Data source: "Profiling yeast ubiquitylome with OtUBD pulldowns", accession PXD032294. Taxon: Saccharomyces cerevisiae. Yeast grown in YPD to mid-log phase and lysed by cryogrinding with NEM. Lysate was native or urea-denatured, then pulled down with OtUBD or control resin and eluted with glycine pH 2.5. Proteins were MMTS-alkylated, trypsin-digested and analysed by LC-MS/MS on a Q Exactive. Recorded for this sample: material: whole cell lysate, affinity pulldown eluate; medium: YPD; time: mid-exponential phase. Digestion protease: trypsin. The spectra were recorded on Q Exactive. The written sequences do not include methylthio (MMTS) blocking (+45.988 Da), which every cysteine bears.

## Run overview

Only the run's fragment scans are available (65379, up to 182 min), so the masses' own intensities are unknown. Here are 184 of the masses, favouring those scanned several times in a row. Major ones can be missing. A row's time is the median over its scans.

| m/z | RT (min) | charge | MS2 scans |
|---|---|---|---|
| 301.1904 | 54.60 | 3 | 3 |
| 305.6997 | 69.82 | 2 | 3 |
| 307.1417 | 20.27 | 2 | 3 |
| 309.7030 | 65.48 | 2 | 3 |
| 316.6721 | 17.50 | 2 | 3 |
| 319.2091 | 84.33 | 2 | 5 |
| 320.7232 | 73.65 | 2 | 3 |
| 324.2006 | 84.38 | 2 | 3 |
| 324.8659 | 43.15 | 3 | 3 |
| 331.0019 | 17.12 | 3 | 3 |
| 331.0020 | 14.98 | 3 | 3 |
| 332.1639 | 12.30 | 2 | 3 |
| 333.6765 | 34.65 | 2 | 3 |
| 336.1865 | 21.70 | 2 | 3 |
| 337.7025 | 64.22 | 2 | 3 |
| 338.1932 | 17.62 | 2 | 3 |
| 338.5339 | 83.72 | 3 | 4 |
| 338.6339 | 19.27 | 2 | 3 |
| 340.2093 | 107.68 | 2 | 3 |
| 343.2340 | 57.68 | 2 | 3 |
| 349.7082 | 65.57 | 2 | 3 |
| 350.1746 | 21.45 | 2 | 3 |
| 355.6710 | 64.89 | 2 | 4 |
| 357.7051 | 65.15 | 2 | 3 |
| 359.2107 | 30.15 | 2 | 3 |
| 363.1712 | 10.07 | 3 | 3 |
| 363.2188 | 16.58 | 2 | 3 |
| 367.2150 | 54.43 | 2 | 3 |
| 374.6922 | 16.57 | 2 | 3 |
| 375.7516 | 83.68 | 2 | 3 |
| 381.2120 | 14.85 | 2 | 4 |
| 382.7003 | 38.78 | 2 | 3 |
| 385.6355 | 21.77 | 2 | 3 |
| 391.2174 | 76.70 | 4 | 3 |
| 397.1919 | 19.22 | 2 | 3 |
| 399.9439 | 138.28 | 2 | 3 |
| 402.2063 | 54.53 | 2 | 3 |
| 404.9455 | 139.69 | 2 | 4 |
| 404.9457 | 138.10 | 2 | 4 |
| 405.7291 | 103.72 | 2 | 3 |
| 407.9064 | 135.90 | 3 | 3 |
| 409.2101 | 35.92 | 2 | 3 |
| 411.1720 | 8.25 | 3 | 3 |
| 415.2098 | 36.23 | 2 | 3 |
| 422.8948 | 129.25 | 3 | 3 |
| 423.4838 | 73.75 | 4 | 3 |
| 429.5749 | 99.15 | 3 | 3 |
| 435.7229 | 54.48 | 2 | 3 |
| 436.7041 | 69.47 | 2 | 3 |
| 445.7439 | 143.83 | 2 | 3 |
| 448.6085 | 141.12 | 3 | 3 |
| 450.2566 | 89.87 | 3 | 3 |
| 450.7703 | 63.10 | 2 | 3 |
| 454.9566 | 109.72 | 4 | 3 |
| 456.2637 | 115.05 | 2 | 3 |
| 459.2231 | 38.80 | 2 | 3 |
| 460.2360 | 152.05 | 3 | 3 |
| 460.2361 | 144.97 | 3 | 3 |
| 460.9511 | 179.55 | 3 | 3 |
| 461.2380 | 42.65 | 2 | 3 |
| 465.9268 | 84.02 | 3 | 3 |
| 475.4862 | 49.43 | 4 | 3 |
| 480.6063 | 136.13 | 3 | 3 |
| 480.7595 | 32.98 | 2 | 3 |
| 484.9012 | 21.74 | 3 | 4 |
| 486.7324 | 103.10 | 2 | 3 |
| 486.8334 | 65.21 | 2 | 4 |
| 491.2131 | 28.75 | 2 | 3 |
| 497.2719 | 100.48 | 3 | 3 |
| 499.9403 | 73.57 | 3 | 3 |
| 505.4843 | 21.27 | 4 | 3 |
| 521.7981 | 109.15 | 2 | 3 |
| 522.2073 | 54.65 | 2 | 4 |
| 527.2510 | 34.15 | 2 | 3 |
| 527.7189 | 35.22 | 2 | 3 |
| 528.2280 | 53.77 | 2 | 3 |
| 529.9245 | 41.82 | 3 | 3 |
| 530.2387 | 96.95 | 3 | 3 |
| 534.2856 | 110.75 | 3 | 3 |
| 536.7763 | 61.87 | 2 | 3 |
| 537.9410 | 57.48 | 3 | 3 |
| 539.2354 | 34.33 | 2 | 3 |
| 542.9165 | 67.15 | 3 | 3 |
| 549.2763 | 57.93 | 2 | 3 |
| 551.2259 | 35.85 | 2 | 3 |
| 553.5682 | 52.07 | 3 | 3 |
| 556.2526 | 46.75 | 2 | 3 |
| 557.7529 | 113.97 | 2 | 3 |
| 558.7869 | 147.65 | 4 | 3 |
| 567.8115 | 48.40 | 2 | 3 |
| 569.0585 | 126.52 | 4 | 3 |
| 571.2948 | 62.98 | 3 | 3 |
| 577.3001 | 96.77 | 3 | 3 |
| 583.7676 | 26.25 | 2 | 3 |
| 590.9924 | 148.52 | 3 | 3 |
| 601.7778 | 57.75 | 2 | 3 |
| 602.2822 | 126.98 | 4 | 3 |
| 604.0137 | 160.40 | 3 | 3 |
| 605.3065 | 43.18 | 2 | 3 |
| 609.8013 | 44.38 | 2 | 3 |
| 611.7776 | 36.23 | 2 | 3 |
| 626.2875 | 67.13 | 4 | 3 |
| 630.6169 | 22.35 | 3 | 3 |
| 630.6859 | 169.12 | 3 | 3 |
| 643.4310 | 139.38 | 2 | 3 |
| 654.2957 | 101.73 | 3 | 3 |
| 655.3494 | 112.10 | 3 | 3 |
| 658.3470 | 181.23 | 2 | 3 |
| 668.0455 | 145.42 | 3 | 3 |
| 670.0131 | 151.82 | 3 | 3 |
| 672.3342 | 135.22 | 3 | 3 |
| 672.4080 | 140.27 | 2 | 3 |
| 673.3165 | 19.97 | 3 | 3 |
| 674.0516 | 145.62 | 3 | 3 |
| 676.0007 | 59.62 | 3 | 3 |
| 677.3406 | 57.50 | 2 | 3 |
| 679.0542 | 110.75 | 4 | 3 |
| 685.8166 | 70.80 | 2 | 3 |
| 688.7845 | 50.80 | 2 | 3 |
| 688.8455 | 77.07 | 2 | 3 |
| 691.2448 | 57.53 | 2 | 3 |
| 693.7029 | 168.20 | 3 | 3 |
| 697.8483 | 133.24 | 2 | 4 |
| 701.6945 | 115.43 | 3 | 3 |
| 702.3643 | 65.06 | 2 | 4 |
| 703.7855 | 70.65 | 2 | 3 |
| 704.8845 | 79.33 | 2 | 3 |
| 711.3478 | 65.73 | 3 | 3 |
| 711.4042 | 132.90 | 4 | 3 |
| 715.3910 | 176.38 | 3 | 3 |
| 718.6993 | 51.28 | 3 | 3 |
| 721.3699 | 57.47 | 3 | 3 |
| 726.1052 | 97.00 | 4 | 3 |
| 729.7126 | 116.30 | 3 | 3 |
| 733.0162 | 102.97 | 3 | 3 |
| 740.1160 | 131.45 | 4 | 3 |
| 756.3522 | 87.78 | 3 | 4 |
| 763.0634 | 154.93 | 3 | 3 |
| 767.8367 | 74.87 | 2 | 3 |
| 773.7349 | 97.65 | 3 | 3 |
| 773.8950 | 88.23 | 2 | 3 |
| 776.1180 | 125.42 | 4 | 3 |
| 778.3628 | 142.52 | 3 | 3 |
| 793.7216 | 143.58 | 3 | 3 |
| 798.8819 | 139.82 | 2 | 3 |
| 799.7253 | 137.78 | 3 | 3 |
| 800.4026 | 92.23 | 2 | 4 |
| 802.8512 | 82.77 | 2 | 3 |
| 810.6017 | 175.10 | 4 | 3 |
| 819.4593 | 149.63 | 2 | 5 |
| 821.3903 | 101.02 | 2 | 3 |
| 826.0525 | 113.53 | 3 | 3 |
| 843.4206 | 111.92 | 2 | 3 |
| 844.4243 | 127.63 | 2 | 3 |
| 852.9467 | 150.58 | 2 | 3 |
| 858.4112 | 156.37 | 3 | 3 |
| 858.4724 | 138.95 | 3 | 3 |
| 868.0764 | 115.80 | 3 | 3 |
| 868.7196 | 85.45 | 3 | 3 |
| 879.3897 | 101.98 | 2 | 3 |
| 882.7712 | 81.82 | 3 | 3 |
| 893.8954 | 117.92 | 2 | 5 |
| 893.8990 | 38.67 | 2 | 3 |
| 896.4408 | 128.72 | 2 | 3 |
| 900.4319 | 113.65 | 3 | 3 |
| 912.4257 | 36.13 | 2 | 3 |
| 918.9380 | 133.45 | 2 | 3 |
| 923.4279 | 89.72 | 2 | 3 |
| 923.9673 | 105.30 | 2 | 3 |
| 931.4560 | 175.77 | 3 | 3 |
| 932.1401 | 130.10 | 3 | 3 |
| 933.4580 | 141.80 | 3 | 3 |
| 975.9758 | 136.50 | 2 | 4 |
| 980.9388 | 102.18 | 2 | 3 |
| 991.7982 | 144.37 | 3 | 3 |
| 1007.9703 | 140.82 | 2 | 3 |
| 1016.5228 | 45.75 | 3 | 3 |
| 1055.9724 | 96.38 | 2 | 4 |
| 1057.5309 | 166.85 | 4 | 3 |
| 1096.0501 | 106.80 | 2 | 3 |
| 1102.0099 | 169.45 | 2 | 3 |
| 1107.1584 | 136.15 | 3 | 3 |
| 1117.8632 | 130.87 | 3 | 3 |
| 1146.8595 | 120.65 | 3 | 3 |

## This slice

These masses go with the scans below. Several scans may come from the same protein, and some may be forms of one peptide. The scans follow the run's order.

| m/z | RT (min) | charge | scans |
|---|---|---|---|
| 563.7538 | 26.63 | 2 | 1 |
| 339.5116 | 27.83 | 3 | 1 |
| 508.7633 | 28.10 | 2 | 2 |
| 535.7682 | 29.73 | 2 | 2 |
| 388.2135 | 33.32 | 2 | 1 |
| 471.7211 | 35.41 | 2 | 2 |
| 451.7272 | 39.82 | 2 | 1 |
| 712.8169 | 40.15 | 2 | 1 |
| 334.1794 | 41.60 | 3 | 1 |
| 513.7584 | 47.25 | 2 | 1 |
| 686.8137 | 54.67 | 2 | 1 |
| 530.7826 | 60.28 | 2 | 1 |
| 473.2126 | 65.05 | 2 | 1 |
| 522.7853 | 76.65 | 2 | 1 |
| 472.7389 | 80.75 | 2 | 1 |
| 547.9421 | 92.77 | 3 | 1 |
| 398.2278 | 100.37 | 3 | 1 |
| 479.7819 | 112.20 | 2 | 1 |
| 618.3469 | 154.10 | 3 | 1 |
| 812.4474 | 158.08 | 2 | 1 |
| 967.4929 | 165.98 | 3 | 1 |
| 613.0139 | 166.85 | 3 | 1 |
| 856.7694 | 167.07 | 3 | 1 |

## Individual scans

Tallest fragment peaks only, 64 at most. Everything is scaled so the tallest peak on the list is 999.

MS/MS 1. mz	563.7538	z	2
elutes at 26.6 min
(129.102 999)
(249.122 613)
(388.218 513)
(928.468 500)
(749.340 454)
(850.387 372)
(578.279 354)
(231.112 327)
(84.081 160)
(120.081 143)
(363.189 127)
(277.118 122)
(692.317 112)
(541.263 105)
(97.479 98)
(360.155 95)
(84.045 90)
Peak assignments:
- immonium E-H2O, 84.05
- immonium K-NH3, 84.08
- immonium F, 120.08
- y1-H2O, 129.10
- a2, 249.12
- b2, 277.12
- b3-H2O, 360.16
- y3, 363.19
- y5, 578.28
- y6, 692.32
- y7, 749.34
- y8, 850.39
Peptide call: EFTGNSQSEK [0.99]
From: Pro-apoptotic serine protease NMA111 (NMA111, P53920)

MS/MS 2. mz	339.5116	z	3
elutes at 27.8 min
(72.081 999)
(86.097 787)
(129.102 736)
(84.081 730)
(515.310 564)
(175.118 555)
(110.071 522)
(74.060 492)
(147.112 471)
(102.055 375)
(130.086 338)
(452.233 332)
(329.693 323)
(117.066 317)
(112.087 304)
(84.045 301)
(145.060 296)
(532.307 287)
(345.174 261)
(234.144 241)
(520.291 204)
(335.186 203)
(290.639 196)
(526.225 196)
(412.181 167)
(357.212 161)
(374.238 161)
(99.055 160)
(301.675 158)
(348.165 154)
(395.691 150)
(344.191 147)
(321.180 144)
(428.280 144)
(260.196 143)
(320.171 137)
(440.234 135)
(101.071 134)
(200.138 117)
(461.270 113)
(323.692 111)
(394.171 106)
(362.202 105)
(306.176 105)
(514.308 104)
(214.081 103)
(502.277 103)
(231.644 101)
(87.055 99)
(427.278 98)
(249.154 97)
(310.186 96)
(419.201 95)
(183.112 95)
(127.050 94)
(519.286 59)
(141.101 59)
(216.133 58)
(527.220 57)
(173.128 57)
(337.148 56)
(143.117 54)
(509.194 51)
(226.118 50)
Peak assignments:
- immonium V, 72.08
- y1++, 74.06
- immonium Q-NH3, 84.05
- immonium K-NH3, 84.08
- immonium L/I, 86.10
- immonium Q, 101.07
- immonium H, 110.07
- y1-H2O, 129.10
- y1-NH3, 130.09
- y1, 147.11
- y2-H2O, 216.13
- y2, 234.14
- y6++, 335.19
- y3-H2O, 344.19
- y3-NH3, 345.17
- y3, 362.20
- y4, 461.27
- y5, 532.31
Peptide call: M[Oxidation]SLHAVQSK [0.99]
From: Phenylalanine--tRNA ligase beta subunit (FRS1, P15624)

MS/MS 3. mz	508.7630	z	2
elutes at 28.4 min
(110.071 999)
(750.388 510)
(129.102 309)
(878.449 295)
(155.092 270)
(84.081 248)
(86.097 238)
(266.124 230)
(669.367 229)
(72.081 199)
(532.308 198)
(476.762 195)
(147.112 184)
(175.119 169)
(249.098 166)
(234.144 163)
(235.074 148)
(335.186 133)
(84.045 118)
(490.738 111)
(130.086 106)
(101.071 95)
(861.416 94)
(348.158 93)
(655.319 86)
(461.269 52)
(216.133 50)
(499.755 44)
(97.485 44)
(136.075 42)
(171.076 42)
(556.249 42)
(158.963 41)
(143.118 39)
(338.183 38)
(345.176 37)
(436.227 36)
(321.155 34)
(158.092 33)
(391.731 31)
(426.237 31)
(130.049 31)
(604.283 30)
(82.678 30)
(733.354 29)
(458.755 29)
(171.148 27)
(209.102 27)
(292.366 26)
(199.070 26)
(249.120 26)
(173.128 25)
Same neutral mass as scan 2, in a different charge state. Shared peaks include scan 2's y1, y2, y4, y5 and y6++.
Peak assignments:
- immonium V, 72.08
- immonium Q-NH3, 84.05
- immonium K-NH3, 84.08
- immonium L/I, 86.10
- immonium Q, 101.07
- immonium H, 110.07
- y1-H2O, 129.10
- y1-NH3, 130.09
- y1, 147.11
- b2-CH4SO, 171.08
- internal HA, 209.10
- y2-H2O, 216.13
- y2, 234.14
- b2, 235.07
- y6++, 335.19
- internal SLH, 338.18
- y3-NH3, 345.18
- b3, 348.16
- y7++, 391.73
- y8-H2O++, 426.24
- internal HAVQ, 436.23
- y4, 461.27
- prec-CH4SO++, 476.76
- prec-H2O++, 499.76
- y5, 532.31
- b5, 556.25
- b6, 655.32
- y6, 669.37
Peptide call: M[Oxidation]SLHAVQSK [0.99]
From: Phenylalanine--tRNA ligase beta subunit (FRS1, P15624)

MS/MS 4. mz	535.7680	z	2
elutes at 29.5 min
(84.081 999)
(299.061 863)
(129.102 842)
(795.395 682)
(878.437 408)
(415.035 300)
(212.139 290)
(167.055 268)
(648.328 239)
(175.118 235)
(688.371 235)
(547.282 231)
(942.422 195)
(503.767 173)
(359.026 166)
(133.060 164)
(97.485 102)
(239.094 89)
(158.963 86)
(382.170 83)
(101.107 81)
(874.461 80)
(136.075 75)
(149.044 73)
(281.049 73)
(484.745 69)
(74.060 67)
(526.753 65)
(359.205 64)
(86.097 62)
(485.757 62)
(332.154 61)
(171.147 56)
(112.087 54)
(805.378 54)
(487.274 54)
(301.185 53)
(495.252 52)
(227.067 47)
Peak assignments:
- immonium T, 74.06
- immonium K-NH3, 84.08
- a1, 101.11
- immonium R-NH3, 112.09
- y1, 175.12
- b2-CH4SO, 212.14
- y3, 359.21
- prec-CH4SO++, 503.77
- y5, 547.28
- y6, 648.33
- y7, 795.40
- y8-CH4SO, 878.44
- y8, 942.42
Peptide call: KM[Oxidation]FTSTSPR [0.99]
From: Dicarboxylic amino acid permease (DIP5, P53388)

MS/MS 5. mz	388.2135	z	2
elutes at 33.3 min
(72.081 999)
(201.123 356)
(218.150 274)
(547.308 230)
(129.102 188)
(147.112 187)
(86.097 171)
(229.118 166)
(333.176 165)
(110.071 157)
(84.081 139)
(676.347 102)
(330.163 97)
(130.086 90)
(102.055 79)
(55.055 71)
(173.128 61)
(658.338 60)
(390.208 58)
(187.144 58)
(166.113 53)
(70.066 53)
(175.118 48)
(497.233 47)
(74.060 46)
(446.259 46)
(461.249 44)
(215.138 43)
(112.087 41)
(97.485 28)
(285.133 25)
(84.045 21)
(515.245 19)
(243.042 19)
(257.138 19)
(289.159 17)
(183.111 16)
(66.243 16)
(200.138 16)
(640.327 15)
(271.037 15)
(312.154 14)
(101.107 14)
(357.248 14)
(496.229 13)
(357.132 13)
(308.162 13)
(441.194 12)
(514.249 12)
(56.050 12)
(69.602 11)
Peak assignments:
- immonium V, 72.08
- immonium T, 74.06
- immonium E-H2O, 84.05
- immonium K-NH3, 84.08
- immonium L/I, 86.10
- immonium K, 101.11
- immonium E, 102.06
- y1-H2O, 129.10
- y1-NH3, 130.09
- y1, 147.11
- internal TI-CO, 187.14
- y2-H2O, 200.14
- a2, 201.12
- internal TI, 215.14
- y2, 218.15
- b2, 229.12
- b3-H2O, 312.15
- b3, 330.16
- y3, 333.18
- y4, 446.26
- y5, 547.31
- y6-H2O, 658.34
- y6, 676.35
Peptide call: VETIDAK [0.99]
From: Translation machinery-associated protein 22 (TMA22, P47089)

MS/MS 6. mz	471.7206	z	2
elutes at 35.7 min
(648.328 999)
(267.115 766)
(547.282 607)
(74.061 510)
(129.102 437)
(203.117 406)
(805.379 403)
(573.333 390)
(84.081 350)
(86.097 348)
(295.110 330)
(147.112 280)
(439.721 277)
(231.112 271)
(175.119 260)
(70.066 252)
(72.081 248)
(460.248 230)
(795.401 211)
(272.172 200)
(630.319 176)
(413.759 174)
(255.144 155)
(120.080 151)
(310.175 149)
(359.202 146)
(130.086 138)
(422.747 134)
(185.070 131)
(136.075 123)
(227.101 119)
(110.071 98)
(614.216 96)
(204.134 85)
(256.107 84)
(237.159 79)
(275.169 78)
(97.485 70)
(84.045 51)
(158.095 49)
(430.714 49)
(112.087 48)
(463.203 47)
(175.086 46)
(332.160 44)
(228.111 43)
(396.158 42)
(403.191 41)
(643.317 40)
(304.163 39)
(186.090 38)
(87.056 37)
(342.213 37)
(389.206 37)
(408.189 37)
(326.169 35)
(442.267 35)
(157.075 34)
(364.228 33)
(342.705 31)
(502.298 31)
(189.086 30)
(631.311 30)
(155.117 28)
Relative to scan 4, this peptide measures about 128.09 Da lighter. The peaks in common include that scan's y1, y3, y5, y6 and y7.
Peak assignments:
- immonium P, 70.07
- immonium T, 74.06
- immonium R-NH3, 112.09
- immonium F, 120.08
- y1-NH3, 158.10
- y1, 175.12
- internal TS, 189.09
- b2-CH4SO, 231.11
- y2-NH3, 255.14
- a2, 267.12
- y2, 272.17
- b2, 295.11
- b3-CH4SO, 332.16
- y3, 359.20
- b3, 396.16
- prec-CH4SO++, 439.72
- y4, 460.25
- prec-NH3++, 463.20
- y5, 547.28
- y6-H2O, 630.32
- y6, 648.33
- y7, 795.40
Peptide call: M[Oxidation]FTSTSPR [0.99]
From: Dicarboxylic amino acid permease (DIP5, P53388)

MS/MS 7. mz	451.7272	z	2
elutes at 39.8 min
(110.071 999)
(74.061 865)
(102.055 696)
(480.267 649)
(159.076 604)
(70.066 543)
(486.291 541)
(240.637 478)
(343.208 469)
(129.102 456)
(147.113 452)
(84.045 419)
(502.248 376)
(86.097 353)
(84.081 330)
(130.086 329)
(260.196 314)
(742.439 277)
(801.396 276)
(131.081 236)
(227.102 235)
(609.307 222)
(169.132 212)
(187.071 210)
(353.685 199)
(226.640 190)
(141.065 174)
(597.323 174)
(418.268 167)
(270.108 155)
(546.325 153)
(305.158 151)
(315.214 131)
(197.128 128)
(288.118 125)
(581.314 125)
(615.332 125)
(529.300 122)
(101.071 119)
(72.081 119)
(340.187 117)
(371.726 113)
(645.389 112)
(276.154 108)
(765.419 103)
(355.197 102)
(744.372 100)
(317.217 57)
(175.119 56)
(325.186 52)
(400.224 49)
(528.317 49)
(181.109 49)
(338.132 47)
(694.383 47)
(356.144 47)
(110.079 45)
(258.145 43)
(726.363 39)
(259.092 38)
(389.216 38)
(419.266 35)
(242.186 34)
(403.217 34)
Peak assignments:
- immonium P, 70.07
- a1, 74.06
- immonium E-H2O, 84.05
- immonium K-NH3, 84.08
- immonium L/I, 86.10
- immonium E, 102.06
- y1-H2O, 129.10
- y1-NH3, 130.09
- a2, 131.08
- b2-H2O, 141.07
- y1, 147.11
- b2, 159.08
- y2-H2O, 242.19
- y2, 260.20
- b3-H2O, 270.11
- b3, 288.12
- internal EEP-H2O, 338.13
- internal PEL, 340.19
- internal EEP, 356.14
- y4, 486.29
- y5-H2O, 597.32
- y5, 615.33
- y6-H2O, 726.36
- y6, 744.37
- y7, 801.40
Peptide call: TGEEPELK [0.99]
From: Phenylalanine--tRNA ligase beta subunit (FRS1, P15624)
Further peaks fit a co-eluting peptide: RSVHEPVQTGLK/3 at m/z 450.92, with y3 317.22, b3 343.21, b4 480.27, y5 546.33, b5 609.31, y6 645.39, y7 742.44

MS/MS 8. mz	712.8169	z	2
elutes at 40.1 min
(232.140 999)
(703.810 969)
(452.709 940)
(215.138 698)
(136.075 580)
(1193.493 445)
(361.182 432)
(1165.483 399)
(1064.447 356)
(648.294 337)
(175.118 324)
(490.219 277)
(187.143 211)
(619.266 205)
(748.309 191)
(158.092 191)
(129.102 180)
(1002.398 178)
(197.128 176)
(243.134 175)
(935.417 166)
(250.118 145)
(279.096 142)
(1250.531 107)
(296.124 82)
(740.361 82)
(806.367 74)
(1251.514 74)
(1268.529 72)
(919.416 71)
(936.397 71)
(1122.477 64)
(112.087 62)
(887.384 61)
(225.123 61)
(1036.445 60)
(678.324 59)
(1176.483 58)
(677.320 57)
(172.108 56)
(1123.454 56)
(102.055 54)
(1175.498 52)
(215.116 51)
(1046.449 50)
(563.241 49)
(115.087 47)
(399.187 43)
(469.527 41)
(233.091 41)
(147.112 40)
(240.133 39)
Peak assignments:
- a1, 102.06
- immonium R-NH3, 112.09
- immonium Y, 136.08
- y1-NH3, 158.09
- y1, 175.12
- y2-NH3, 215.12
- a2, 215.14
- b2-H2O, 225.12
- y2, 232.14
- b2, 243.13
- internal YD, 279.10
- y3, 361.18
- y7++, 452.71
- y4, 490.22
- y5, 619.27
- y10++, 648.29
- b5, 677.32
- prec-H2O++, 703.81
- y6, 748.31
- b6, 806.37
- y7-NH3, 887.38
- b8-H2O, 1046.45
- b8, 1064.45
- b9, 1193.49
Peptide call: EIYDREEEEGR [0.99]
From: Dicarboxylic amino acid permease (DIP5, P53388)

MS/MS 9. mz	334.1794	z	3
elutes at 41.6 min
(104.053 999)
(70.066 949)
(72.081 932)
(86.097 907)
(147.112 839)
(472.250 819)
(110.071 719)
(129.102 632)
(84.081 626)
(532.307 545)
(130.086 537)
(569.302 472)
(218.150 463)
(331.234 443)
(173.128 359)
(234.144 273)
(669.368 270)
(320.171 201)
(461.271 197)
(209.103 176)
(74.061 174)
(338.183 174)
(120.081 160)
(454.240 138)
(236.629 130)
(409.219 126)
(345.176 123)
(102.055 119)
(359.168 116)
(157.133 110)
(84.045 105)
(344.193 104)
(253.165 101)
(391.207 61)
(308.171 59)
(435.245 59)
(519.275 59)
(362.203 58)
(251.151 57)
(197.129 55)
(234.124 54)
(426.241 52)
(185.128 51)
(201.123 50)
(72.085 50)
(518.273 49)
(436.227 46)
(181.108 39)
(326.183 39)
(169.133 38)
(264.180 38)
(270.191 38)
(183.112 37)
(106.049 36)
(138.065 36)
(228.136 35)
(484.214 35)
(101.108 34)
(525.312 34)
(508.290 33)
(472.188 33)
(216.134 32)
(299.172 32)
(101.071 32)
Compared with scan 3, this peptide measures about 16.00 Da lighter. Shared peaks include scan 3's y1, y2, y4, y5 and y6.
Peak assignments:
- immonium V, 72.08
- y1++, 74.06
- immonium Q-NH3, 84.05
- immonium K-NH3, 84.08
- immonium L/I, 86.10
- immonium Q, 101.07
- immonium K, 101.11
- immonium M, 104.05
- immonium H, 110.07
- y1-H2O, 129.10
- y1-NH3, 130.09
- y1, 147.11
- internal SL-CO, 173.13
- internal HA-CO, 181.11
- internal SL-H2O, 183.11
- internal SL, 201.12
- internal HA, 209.10
- y2-H2O, 216.13
- internal VQ, 228.14
- y2, 234.14
- internal LH, 251.15
- internal AVQ, 299.17
- internal HAV, 308.17
- b6++, 320.17
- y6-H2O++, 326.18
- internal SLH, 338.18
- y3-H2O, 344.19
- y3-NH3, 345.18
- y3, 362.20
- internal SLHA, 409.22
- y8-H2O++, 426.24
- y8++, 435.25
- internal HAVQ, 436.23
- y4, 461.27
- y5, 532.31
- y6, 669.37
Peptide call: MSLHAVQSK [0.99]
From: Phenylalanine--tRNA ligase beta subunit (FRS1, P15624)

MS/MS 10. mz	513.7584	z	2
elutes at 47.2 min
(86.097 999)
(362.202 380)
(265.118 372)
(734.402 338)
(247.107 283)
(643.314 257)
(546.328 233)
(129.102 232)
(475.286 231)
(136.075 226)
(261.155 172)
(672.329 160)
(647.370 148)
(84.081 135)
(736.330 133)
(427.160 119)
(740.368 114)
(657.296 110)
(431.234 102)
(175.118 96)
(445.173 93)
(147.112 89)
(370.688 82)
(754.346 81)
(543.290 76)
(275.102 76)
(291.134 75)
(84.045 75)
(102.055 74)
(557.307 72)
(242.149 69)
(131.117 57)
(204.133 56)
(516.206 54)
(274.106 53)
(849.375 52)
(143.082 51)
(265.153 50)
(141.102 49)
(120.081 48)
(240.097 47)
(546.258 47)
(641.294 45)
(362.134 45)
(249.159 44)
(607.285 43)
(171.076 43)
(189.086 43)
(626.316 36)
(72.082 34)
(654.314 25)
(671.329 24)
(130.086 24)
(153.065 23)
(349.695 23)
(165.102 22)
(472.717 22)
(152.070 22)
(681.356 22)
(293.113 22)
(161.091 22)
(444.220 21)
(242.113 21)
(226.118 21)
Peak assignments:
- immonium E-H2O, 84.05
- immonium K-NH3, 84.08
- immonium L/I, 86.10
- a1, 102.06
- y1-H2O, 129.10
- y1-NH3, 130.09
- immonium Y, 136.08
- y1, 147.11
- internal ST-CO, 161.09
- internal ST-H2O, 171.08
- internal ST, 189.09
- y2, 204.13
- y3, 261.16
- a2, 265.12
- y6-NH3++, 265.15
- b2-H2O, 275.10
- b2, 293.11
- b3-H2O, 362.13
- y4, 362.20
- y5, 475.29
- y6, 546.33
- y7, 647.37
- y8, 734.40
Peptide call: EYSTAITGGK [0.99]
From: Dicarboxylic amino acid permease (DIP5, P53388)

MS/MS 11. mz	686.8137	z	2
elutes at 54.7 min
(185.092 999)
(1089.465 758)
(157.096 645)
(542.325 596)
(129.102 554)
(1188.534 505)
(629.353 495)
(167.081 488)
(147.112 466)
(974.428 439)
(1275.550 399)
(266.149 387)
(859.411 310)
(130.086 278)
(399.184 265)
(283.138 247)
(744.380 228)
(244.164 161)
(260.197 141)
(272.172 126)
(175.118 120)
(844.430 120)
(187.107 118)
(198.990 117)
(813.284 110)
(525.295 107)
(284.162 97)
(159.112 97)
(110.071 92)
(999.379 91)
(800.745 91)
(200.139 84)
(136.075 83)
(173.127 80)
Peak assignments: nothing assigned
Peptide call: unassigned

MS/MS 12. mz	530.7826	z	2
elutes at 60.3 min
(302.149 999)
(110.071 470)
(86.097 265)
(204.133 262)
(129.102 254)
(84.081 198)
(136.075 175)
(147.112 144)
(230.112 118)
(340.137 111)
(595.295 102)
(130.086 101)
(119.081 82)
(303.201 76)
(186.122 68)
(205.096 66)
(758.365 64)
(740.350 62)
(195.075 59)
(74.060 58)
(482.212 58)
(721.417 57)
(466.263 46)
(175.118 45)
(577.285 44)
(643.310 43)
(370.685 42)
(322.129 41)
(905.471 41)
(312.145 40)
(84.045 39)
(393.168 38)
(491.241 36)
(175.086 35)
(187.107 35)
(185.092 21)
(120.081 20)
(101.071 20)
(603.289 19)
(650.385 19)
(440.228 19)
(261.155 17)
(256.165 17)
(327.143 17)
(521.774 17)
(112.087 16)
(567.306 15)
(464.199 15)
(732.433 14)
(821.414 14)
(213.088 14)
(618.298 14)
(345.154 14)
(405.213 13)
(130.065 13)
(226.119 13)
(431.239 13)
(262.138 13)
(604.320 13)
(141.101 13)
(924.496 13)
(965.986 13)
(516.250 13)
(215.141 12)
Peak assignments:
- immonium K-NH3, 84.08
- immonium L/I, 86.10
- immonium H, 110.07
- y1-H2O, 129.10
- y1-NH3, 130.09
- immonium Y, 136.08
- y1, 147.11
- y2-H2O, 186.12
- y2-NH3, 187.11
- y2, 204.13
- internal AAI, 256.17
- y3, 303.20
- a2, 312.15
- b2-H2O, 322.13
- b2, 340.14
- internal W[Oxidation]AA, 345.15
- b3-H2O, 393.17
- b4-H2O, 464.20
- y4, 466.26
- b4, 482.21
- prec-H2O++, 521.77
- b5-H2O, 577.29
- b5, 595.30
- y6, 650.39
- y7, 721.42
- b6-H2O, 740.35
- b6, 758.37
Peptide call: HW[Oxidation]AAIYVGK [0.75]; or another sequence or form [0.25]
From: Phenylalanine--tRNA ligase beta subunit (FRS1, P15624), if the peptide is right

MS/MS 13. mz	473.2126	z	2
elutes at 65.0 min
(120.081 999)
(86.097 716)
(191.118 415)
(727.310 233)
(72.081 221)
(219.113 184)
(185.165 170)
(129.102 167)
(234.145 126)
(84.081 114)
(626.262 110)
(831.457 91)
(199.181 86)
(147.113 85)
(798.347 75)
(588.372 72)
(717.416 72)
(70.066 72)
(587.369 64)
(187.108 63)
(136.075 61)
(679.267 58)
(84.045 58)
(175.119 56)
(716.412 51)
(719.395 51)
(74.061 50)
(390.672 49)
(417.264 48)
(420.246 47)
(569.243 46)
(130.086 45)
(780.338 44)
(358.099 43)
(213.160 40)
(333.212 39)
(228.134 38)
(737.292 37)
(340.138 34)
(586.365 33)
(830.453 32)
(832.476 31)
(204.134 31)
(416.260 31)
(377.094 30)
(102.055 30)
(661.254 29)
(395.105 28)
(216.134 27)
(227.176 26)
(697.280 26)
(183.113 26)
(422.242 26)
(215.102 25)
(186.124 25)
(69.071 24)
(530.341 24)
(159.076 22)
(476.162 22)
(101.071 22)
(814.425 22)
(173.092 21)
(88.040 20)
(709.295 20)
Peak assignments:
- immonium V, 72.08
- immonium T, 74.06
- immonium K-NH3, 84.08
- immonium F, 120.08
- y1-H2O, 129.10
- y1-NH3, 130.09
- y1, 147.11
- internal TG, 159.08
- internal AT, 173.09
- internal SV, 187.11
- a2, 191.12
- y2-H2O, 216.13
- b2, 219.11
- y2, 234.15
- y3, 333.21
- y8-H2O++, 390.67
- internal TGCS, 395.11
- y4, 420.25
- y5, 569.24
- y6, 626.26
- y7-H2O, 709.30
- y7, 727.31
- y8-H2O, 780.34
- y8, 798.35
Peptide call: FATGCSVSK [0.99]
From: Translation machinery-associated protein 22 (TMA22, P47089)

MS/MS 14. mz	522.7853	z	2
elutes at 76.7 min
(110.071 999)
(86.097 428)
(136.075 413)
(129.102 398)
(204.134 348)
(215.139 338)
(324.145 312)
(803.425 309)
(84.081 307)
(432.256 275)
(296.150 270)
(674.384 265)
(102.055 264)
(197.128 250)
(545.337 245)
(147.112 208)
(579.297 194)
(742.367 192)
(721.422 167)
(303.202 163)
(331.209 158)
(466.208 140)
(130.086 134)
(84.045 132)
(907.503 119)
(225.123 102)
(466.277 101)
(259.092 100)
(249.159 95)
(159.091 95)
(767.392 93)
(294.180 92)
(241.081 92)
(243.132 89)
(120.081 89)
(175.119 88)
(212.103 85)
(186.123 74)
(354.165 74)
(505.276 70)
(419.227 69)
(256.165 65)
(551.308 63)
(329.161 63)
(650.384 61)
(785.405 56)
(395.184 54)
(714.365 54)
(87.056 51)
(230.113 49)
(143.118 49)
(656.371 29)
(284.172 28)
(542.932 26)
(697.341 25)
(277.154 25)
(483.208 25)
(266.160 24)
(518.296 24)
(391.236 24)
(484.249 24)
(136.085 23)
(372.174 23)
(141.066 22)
Peak assignments:
- immonium K-NH3, 84.08
- immonium L/I, 86.10
- immonium H, 110.07
- y1-H2O, 129.10
- y1-NH3, 130.09
- immonium Y, 136.08
- y1, 147.11
- immonium W, 159.09
- y2-H2O, 186.12
- y2, 204.13
- y4-NH3++, 225.12
- internal IY-CO, 249.16
- internal AAI, 256.17
- internal IY, 277.15
- a2, 296.15
- y3, 303.20
- b2, 324.15
- internal WAA, 329.16
- b3, 395.18
- internal AAIY, 419.23
- a5, 551.31
- b5, 579.30
- y6, 650.38
- y7, 721.42
- b6, 742.37
- y8, 907.50
Peptide call: HWAAIYVGK [0.99]
From: Phenylalanine--tRNA ligase beta subunit (FRS1, P15624)

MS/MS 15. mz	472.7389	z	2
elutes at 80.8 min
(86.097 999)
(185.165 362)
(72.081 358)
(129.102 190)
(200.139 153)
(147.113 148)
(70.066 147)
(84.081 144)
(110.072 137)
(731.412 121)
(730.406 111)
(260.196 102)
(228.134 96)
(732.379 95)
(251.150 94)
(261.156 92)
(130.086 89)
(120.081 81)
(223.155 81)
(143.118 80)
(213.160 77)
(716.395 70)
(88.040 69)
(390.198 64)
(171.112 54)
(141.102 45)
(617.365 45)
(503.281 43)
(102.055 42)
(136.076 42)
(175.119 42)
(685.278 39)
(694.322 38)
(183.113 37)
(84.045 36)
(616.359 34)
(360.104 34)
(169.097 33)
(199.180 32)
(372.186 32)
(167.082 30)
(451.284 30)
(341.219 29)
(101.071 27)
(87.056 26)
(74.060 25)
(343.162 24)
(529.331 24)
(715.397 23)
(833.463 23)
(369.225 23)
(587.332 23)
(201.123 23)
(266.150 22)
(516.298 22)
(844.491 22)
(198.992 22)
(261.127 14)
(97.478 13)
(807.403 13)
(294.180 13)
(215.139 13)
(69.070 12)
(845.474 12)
Peak assignments:
- immonium V, 72.08
- immonium K-NH3, 84.08
- immonium L/I, 86.10
- immonium D, 88.04
- immonium H, 110.07
- y1-H2O, 129.10
- y1-NH3, 130.09
- y1, 147.11
- a2, 223.16
- b2, 251.15
- y2, 260.20
- b6, 685.28
- y6, 694.32
- y7, 807.40
Peptide call: HLACVDLK [0.95]
From: DNA damage-inducible protein 1 (DDI1, P40087)

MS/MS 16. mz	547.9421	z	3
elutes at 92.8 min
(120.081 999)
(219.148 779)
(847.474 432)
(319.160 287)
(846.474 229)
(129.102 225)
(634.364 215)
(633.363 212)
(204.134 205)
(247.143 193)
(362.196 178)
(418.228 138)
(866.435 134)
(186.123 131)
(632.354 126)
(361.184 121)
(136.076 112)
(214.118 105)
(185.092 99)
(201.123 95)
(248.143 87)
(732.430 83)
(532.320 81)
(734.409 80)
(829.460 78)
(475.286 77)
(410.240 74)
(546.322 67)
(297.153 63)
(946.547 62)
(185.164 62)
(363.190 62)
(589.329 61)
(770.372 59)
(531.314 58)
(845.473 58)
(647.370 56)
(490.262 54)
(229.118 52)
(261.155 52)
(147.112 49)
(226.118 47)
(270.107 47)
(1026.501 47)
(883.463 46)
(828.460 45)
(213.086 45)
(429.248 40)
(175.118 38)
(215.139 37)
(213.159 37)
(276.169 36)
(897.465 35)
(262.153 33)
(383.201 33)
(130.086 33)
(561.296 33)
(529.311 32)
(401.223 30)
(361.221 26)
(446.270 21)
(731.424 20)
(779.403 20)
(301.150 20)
Relative to scan 10, this peptide measures about 615.30 Da heavier. Shared peaks include that scan's y1, y2, y3, y5, y6 and y7.
Peak assignments:
- immonium F, 120.08
- y1-H2O, 129.10
- y1-NH3, 130.09
- immonium Y, 136.08
- y1, 147.11
- a2, 185.09
- y2-H2O, 186.12
- y2, 204.13
- b2, 213.09
- internal PGA, 226.12
- y3, 261.16
- b3, 270.11
- y5, 475.29
- y6, 546.32
- y7, 647.37
- y9, 897.47
- y10, 1026.50
Peptide call: DPGAFKEYSTAITGGK [0.99]
From: Dicarboxylic amino acid permease (DIP5, P53388)

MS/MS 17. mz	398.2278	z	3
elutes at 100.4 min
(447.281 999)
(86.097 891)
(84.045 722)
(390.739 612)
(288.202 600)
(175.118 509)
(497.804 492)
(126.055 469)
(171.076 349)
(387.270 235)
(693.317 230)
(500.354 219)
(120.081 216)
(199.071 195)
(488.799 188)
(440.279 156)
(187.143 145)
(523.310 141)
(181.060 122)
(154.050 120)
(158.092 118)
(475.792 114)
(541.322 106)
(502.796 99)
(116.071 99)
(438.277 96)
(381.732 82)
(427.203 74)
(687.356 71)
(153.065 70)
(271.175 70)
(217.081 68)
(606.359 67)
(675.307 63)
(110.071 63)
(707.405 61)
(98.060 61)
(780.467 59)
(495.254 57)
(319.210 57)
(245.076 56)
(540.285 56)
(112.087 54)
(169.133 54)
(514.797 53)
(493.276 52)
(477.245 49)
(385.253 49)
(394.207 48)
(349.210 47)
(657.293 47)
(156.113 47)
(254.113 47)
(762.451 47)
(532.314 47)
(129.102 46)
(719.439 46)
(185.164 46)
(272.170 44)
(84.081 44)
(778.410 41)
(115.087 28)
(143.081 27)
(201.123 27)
Peak assignments:
- immonium E-H2O, 84.05
- immonium L/I, 86.10
- immonium H, 110.07
- immonium R-NH3, 112.09
- y1-NH3, 158.09
- y1, 175.12
- b2-H2O, 199.07
- b2, 217.08
- y2-NH3, 271.18
- y2, 288.20
- y6-H2O++, 381.73
- y6++, 390.74
- y8++, 488.80
- internal LHIE, 493.28
- y6, 780.47
Peptide call: TDPVLHIELR [0.99]
From: Phosphopantothenoylcysteine decarboxylase subunit VHS3 (VHS3, Q08438) (or a close relative)

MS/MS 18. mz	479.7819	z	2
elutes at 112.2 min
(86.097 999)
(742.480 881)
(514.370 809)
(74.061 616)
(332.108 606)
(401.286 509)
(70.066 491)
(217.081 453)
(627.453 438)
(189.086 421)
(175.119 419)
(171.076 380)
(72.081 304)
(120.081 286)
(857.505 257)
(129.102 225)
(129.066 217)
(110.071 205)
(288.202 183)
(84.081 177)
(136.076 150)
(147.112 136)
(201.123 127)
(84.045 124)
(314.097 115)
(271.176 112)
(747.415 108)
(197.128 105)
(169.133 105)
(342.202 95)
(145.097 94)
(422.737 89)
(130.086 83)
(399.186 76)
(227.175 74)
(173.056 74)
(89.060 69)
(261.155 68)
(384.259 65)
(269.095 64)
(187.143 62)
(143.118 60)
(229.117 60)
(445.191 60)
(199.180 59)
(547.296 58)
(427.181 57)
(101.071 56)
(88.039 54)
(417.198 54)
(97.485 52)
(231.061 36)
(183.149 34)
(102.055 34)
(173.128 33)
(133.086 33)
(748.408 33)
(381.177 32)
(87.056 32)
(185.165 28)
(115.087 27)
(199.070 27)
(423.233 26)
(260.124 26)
Peak assignments:
- a1, 74.06
- immonium L/I, 86.10
- immonium D, 88.04
- y1, 175.12
- a2, 189.09
- b2-H2O, 199.07
- internal LL-CO, 199.18
- internal DL-CO, 201.12
- b2, 217.08
- internal LL, 227.18
- internal DL, 229.12
- internal DD, 231.06
- y2-NH3, 271.18
- y2, 288.20
- b3-H2O, 314.10
- b3, 332.11
- internal DLL, 342.20
- y3-NH3, 384.26
- y3, 401.29
- a4, 417.20
- b4-H2O, 427.18
- b4, 445.19
- y4, 514.37
- y5, 627.45
- y6, 742.48
- y7, 857.51
Peptide call: TDDLLLIR [0.99]
From: DNA damage-inducible protein 1 (DDI1, P40087)

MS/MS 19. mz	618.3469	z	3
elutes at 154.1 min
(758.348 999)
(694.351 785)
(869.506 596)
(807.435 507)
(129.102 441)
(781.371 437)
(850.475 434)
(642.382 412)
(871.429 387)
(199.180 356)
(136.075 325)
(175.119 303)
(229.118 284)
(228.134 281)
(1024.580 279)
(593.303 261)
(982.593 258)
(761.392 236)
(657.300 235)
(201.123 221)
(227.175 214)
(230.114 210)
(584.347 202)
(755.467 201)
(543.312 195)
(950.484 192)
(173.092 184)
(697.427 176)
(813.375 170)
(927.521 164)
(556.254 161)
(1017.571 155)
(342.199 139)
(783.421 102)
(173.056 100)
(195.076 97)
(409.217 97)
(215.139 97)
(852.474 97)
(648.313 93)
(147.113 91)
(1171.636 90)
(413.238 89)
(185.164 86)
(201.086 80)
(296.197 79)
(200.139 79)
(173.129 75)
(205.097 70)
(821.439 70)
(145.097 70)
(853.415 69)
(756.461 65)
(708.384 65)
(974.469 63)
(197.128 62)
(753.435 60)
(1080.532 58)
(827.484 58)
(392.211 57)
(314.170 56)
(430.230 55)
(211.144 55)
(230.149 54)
Peak assignments:
- y1, 175.12
- b2, 230.15
- internal AEI, 314.17
- internal EIV, 342.20
- y3, 409.22
- internal AEIV, 413.24
- b4, 430.23
- b5, 543.31
- y4, 556.25
- y5-CH4SO, 593.30
- b6, 642.38
- y5, 657.30
- y6-CH4SO, 694.35
- b7, 755.47
- y6, 758.35
- y7-CH4SO, 807.44
- b8-NH3, 852.47
- y7-H2O, 853.42
- b8, 869.51
- y7, 871.43
- b9, 982.59
- y9-H2O, 1080.53
Peptide call: TKAEIVLNILTTM[Oxidation]FSR [0.99]
From: Phenylalanine--tRNA ligase beta subunit (FRS1, P15624)

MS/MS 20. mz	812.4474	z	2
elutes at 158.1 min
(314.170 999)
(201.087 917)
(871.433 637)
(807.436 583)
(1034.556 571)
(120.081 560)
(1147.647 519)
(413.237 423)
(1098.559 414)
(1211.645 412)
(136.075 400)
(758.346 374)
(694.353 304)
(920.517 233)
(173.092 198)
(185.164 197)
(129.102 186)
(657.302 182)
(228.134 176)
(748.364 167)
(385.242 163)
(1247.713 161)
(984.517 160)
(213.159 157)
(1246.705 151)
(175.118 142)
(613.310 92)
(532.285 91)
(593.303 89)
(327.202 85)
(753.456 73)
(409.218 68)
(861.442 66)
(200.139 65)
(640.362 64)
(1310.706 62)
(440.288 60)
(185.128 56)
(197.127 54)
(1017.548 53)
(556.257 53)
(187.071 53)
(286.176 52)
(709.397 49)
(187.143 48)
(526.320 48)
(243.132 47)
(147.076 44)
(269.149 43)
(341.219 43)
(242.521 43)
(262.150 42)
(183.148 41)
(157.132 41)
Relative to scan 19, the neutral mass is about 229.14 Da lighter. The peaks in common include scan 19's y1, y3, y4, y5, y6 and y7. Moved by the same mass: scan 19's b4 to 201.09 (b2 here), b5 to 314.17 (b3 here), b6 to 413.24 (b4 here), b7 to 526.32 (b5 here), b8 to 640.36 (b6 here).
Peak assignments:
- immonium F, 120.08
- a2, 173.09
- y1, 175.12
- internal IV-CO, 185.16
- internal LN-CO, 200.14
- b2, 201.09
- internal IV, 213.16
- internal LN, 228.13
- internal EI, 243.13
- y2, 262.15
- a3, 286.18
- b3, 314.17
- internal VLN, 327.20
- internal LNI, 341.22
- a4, 385.24
- y3, 409.22
- b4, 413.24
- internal IVLN, 440.29
- b5, 526.32
- y4, 556.26
- y5-CH4SO, 593.30
- b6, 640.36
- y5, 657.30
- y6-CH4SO, 694.35
- b7, 753.46
- y6, 758.35
- y7-CH4SO, 807.44
- y7, 871.43
- y8-CH4SO, 920.52
- y8, 984.52
- y9-CH4SO, 1034.56
- y9, 1098.56
- y10-CH4SO, 1147.65
- y10, 1211.65
- y11-CH4SO, 1246.71
- y11-CH4SO 13C, 1247.71
- y11, 1310.71
Peptide call: AEIVLNILTTM[Oxidation]FSR [0.90]
From: Phenylalanine--tRNA ligase beta subunit (FRS1, P15624)

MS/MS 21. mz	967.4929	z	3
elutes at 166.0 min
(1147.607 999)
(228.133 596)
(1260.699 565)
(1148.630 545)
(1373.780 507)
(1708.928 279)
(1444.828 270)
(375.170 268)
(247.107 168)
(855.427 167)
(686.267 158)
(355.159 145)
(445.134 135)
Peak assignments:
- b2, 228.13
- b3, 375.17
- y10, 1147.61
- y11, 1260.70
- y12, 1373.78
- y13, 1444.83
- y15, 1708.93
Peptide call: LNM[Oxidation]PDEFNTLYTAIITDDLDTVLKK isolated at M+1 [0.85]; or another sequence or form [0.15]
From: Signal recognition particle subunit SRP72 (SRP72, P38688)

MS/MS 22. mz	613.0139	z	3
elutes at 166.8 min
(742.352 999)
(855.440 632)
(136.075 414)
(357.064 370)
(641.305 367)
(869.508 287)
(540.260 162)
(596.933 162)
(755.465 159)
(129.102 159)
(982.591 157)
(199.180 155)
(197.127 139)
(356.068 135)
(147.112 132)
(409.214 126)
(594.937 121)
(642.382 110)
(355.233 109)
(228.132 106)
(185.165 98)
Relative to scan 19, this peptide measures about 16.00 Da lighter. Recurring here: scan 19's b6, b7, b8, b9 and y3. Moved by the same mass: that scan's y4 to 540.26, y5 to 641.31, y6 to 742.35, y7 to 855.44.
Peak assignments:
- internal LN, 228.13
- y3, 409.21
- y4, 540.26
- y5, 641.31
- b6, 642.38
- y6, 742.35
- b7, 755.47
- y7, 855.44
- b8, 869.51
- b9, 982.59
Peptide call: TKAEIVLNILTTMFSR [0.98]
From: Phenylalanine--tRNA ligase beta subunit (FRS1, P15624)

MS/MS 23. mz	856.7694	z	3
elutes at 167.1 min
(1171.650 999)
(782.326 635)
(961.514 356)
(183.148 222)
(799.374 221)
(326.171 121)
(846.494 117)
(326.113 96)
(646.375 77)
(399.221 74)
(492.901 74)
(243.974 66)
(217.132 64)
Peak assignments:
- internal PLD, 326.17
- y6, 646.38
- y8, 846.49
- y9, 961.51
- y11, 1171.65
Peptide call: LSSSLCTVATM[Oxidation]AAVPLDSLSADILK [0.60]; or another sequence or form [0.40]
From: Pro-apoptotic serine protease NMA111 (NMA111, P53920), if the peptide is right

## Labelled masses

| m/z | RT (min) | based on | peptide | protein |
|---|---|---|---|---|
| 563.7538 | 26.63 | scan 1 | EFTGNSQSEK | NMA111 |
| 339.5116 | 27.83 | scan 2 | M[Oxidation]SLHAVQSK | FRS1 |
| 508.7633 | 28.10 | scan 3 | M[Oxidation]SLHAVQSK | FRS1 |
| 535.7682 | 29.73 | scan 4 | KM[Oxidation]FTSTSPR | DIP5 |
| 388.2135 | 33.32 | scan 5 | VETIDAK | TMA22 |
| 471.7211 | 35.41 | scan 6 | M[Oxidation]FTSTSPR | DIP5 |
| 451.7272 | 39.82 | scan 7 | TGEEPELK | FRS1 |
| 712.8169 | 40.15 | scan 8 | EIYDREEEEGR | DIP5 |
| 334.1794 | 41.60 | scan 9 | MSLHAVQSK | FRS1 |
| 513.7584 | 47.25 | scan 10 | EYSTAITGGK | DIP5 |
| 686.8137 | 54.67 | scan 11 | unknown | - |
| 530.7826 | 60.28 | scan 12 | HW[Oxidation]AAIYVGK (uncertain) | FRS1, if the peptide is right |
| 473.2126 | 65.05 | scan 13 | FATGCSVSK | TMA22 |
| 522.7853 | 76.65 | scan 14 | HWAAIYVGK | FRS1 |
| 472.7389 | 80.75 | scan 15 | HLACVDLK | DDI1 |
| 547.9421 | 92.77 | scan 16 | DPGAFKEYSTAITGGK | DIP5 |
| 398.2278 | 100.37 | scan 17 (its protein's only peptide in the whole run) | TDPVLHIELR | VHS3 (or a close relative) (rests on one peptide) |
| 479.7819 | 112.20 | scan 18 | TDDLLLIR | DDI1 |
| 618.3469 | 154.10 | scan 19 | TKAEIVLNILTTM[Oxidation]FSR | FRS1 |
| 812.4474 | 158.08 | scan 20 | AEIVLNILTTM[Oxidation]FSR | FRS1 |
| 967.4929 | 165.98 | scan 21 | LNM[Oxidation]PDEFNTLYTAIITDDLDTVLKK isolated at M+1 | SRP72 |
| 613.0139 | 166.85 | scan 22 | TKAEIVLNILTTMFSR | FRS1 |
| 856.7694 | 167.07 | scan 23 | LSSSLCTVATM[Oxidation]AAVPLDSLSADILK (uncertain) | NMA111, if the peptide is right |

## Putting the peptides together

- Scans 2, 3, 7, 9, 14, 19, 20 and 22: 5 peptides of Phenylalanine--tRNA ligase beta subunit (FRS1, P15624). These scans cover residues 46-53, 250-265, 324-332 and 489-497 of its 595 residues. Scan 12 may belong here too.
- Scans 4, 6, 8, 10 and 16: 5 peptides of Dicarboxylic amino acid permease (DIP5, P53388). These scans cover residues 7-15, 265-280 and 569-579 of its 608 residues.
- Scans 5 and 13: 2 peptides of Translation machinery-associated protein 22 (TMA22, P47089). These scans cover residues 136-144 and 180-186 of its 198 residues.
- Scans 15 and 18: 2 peptides of DNA damage-inducible protein 1 (DDI1, P40087). These scans cover residues 67-74 and 297-304 of its 428 residues.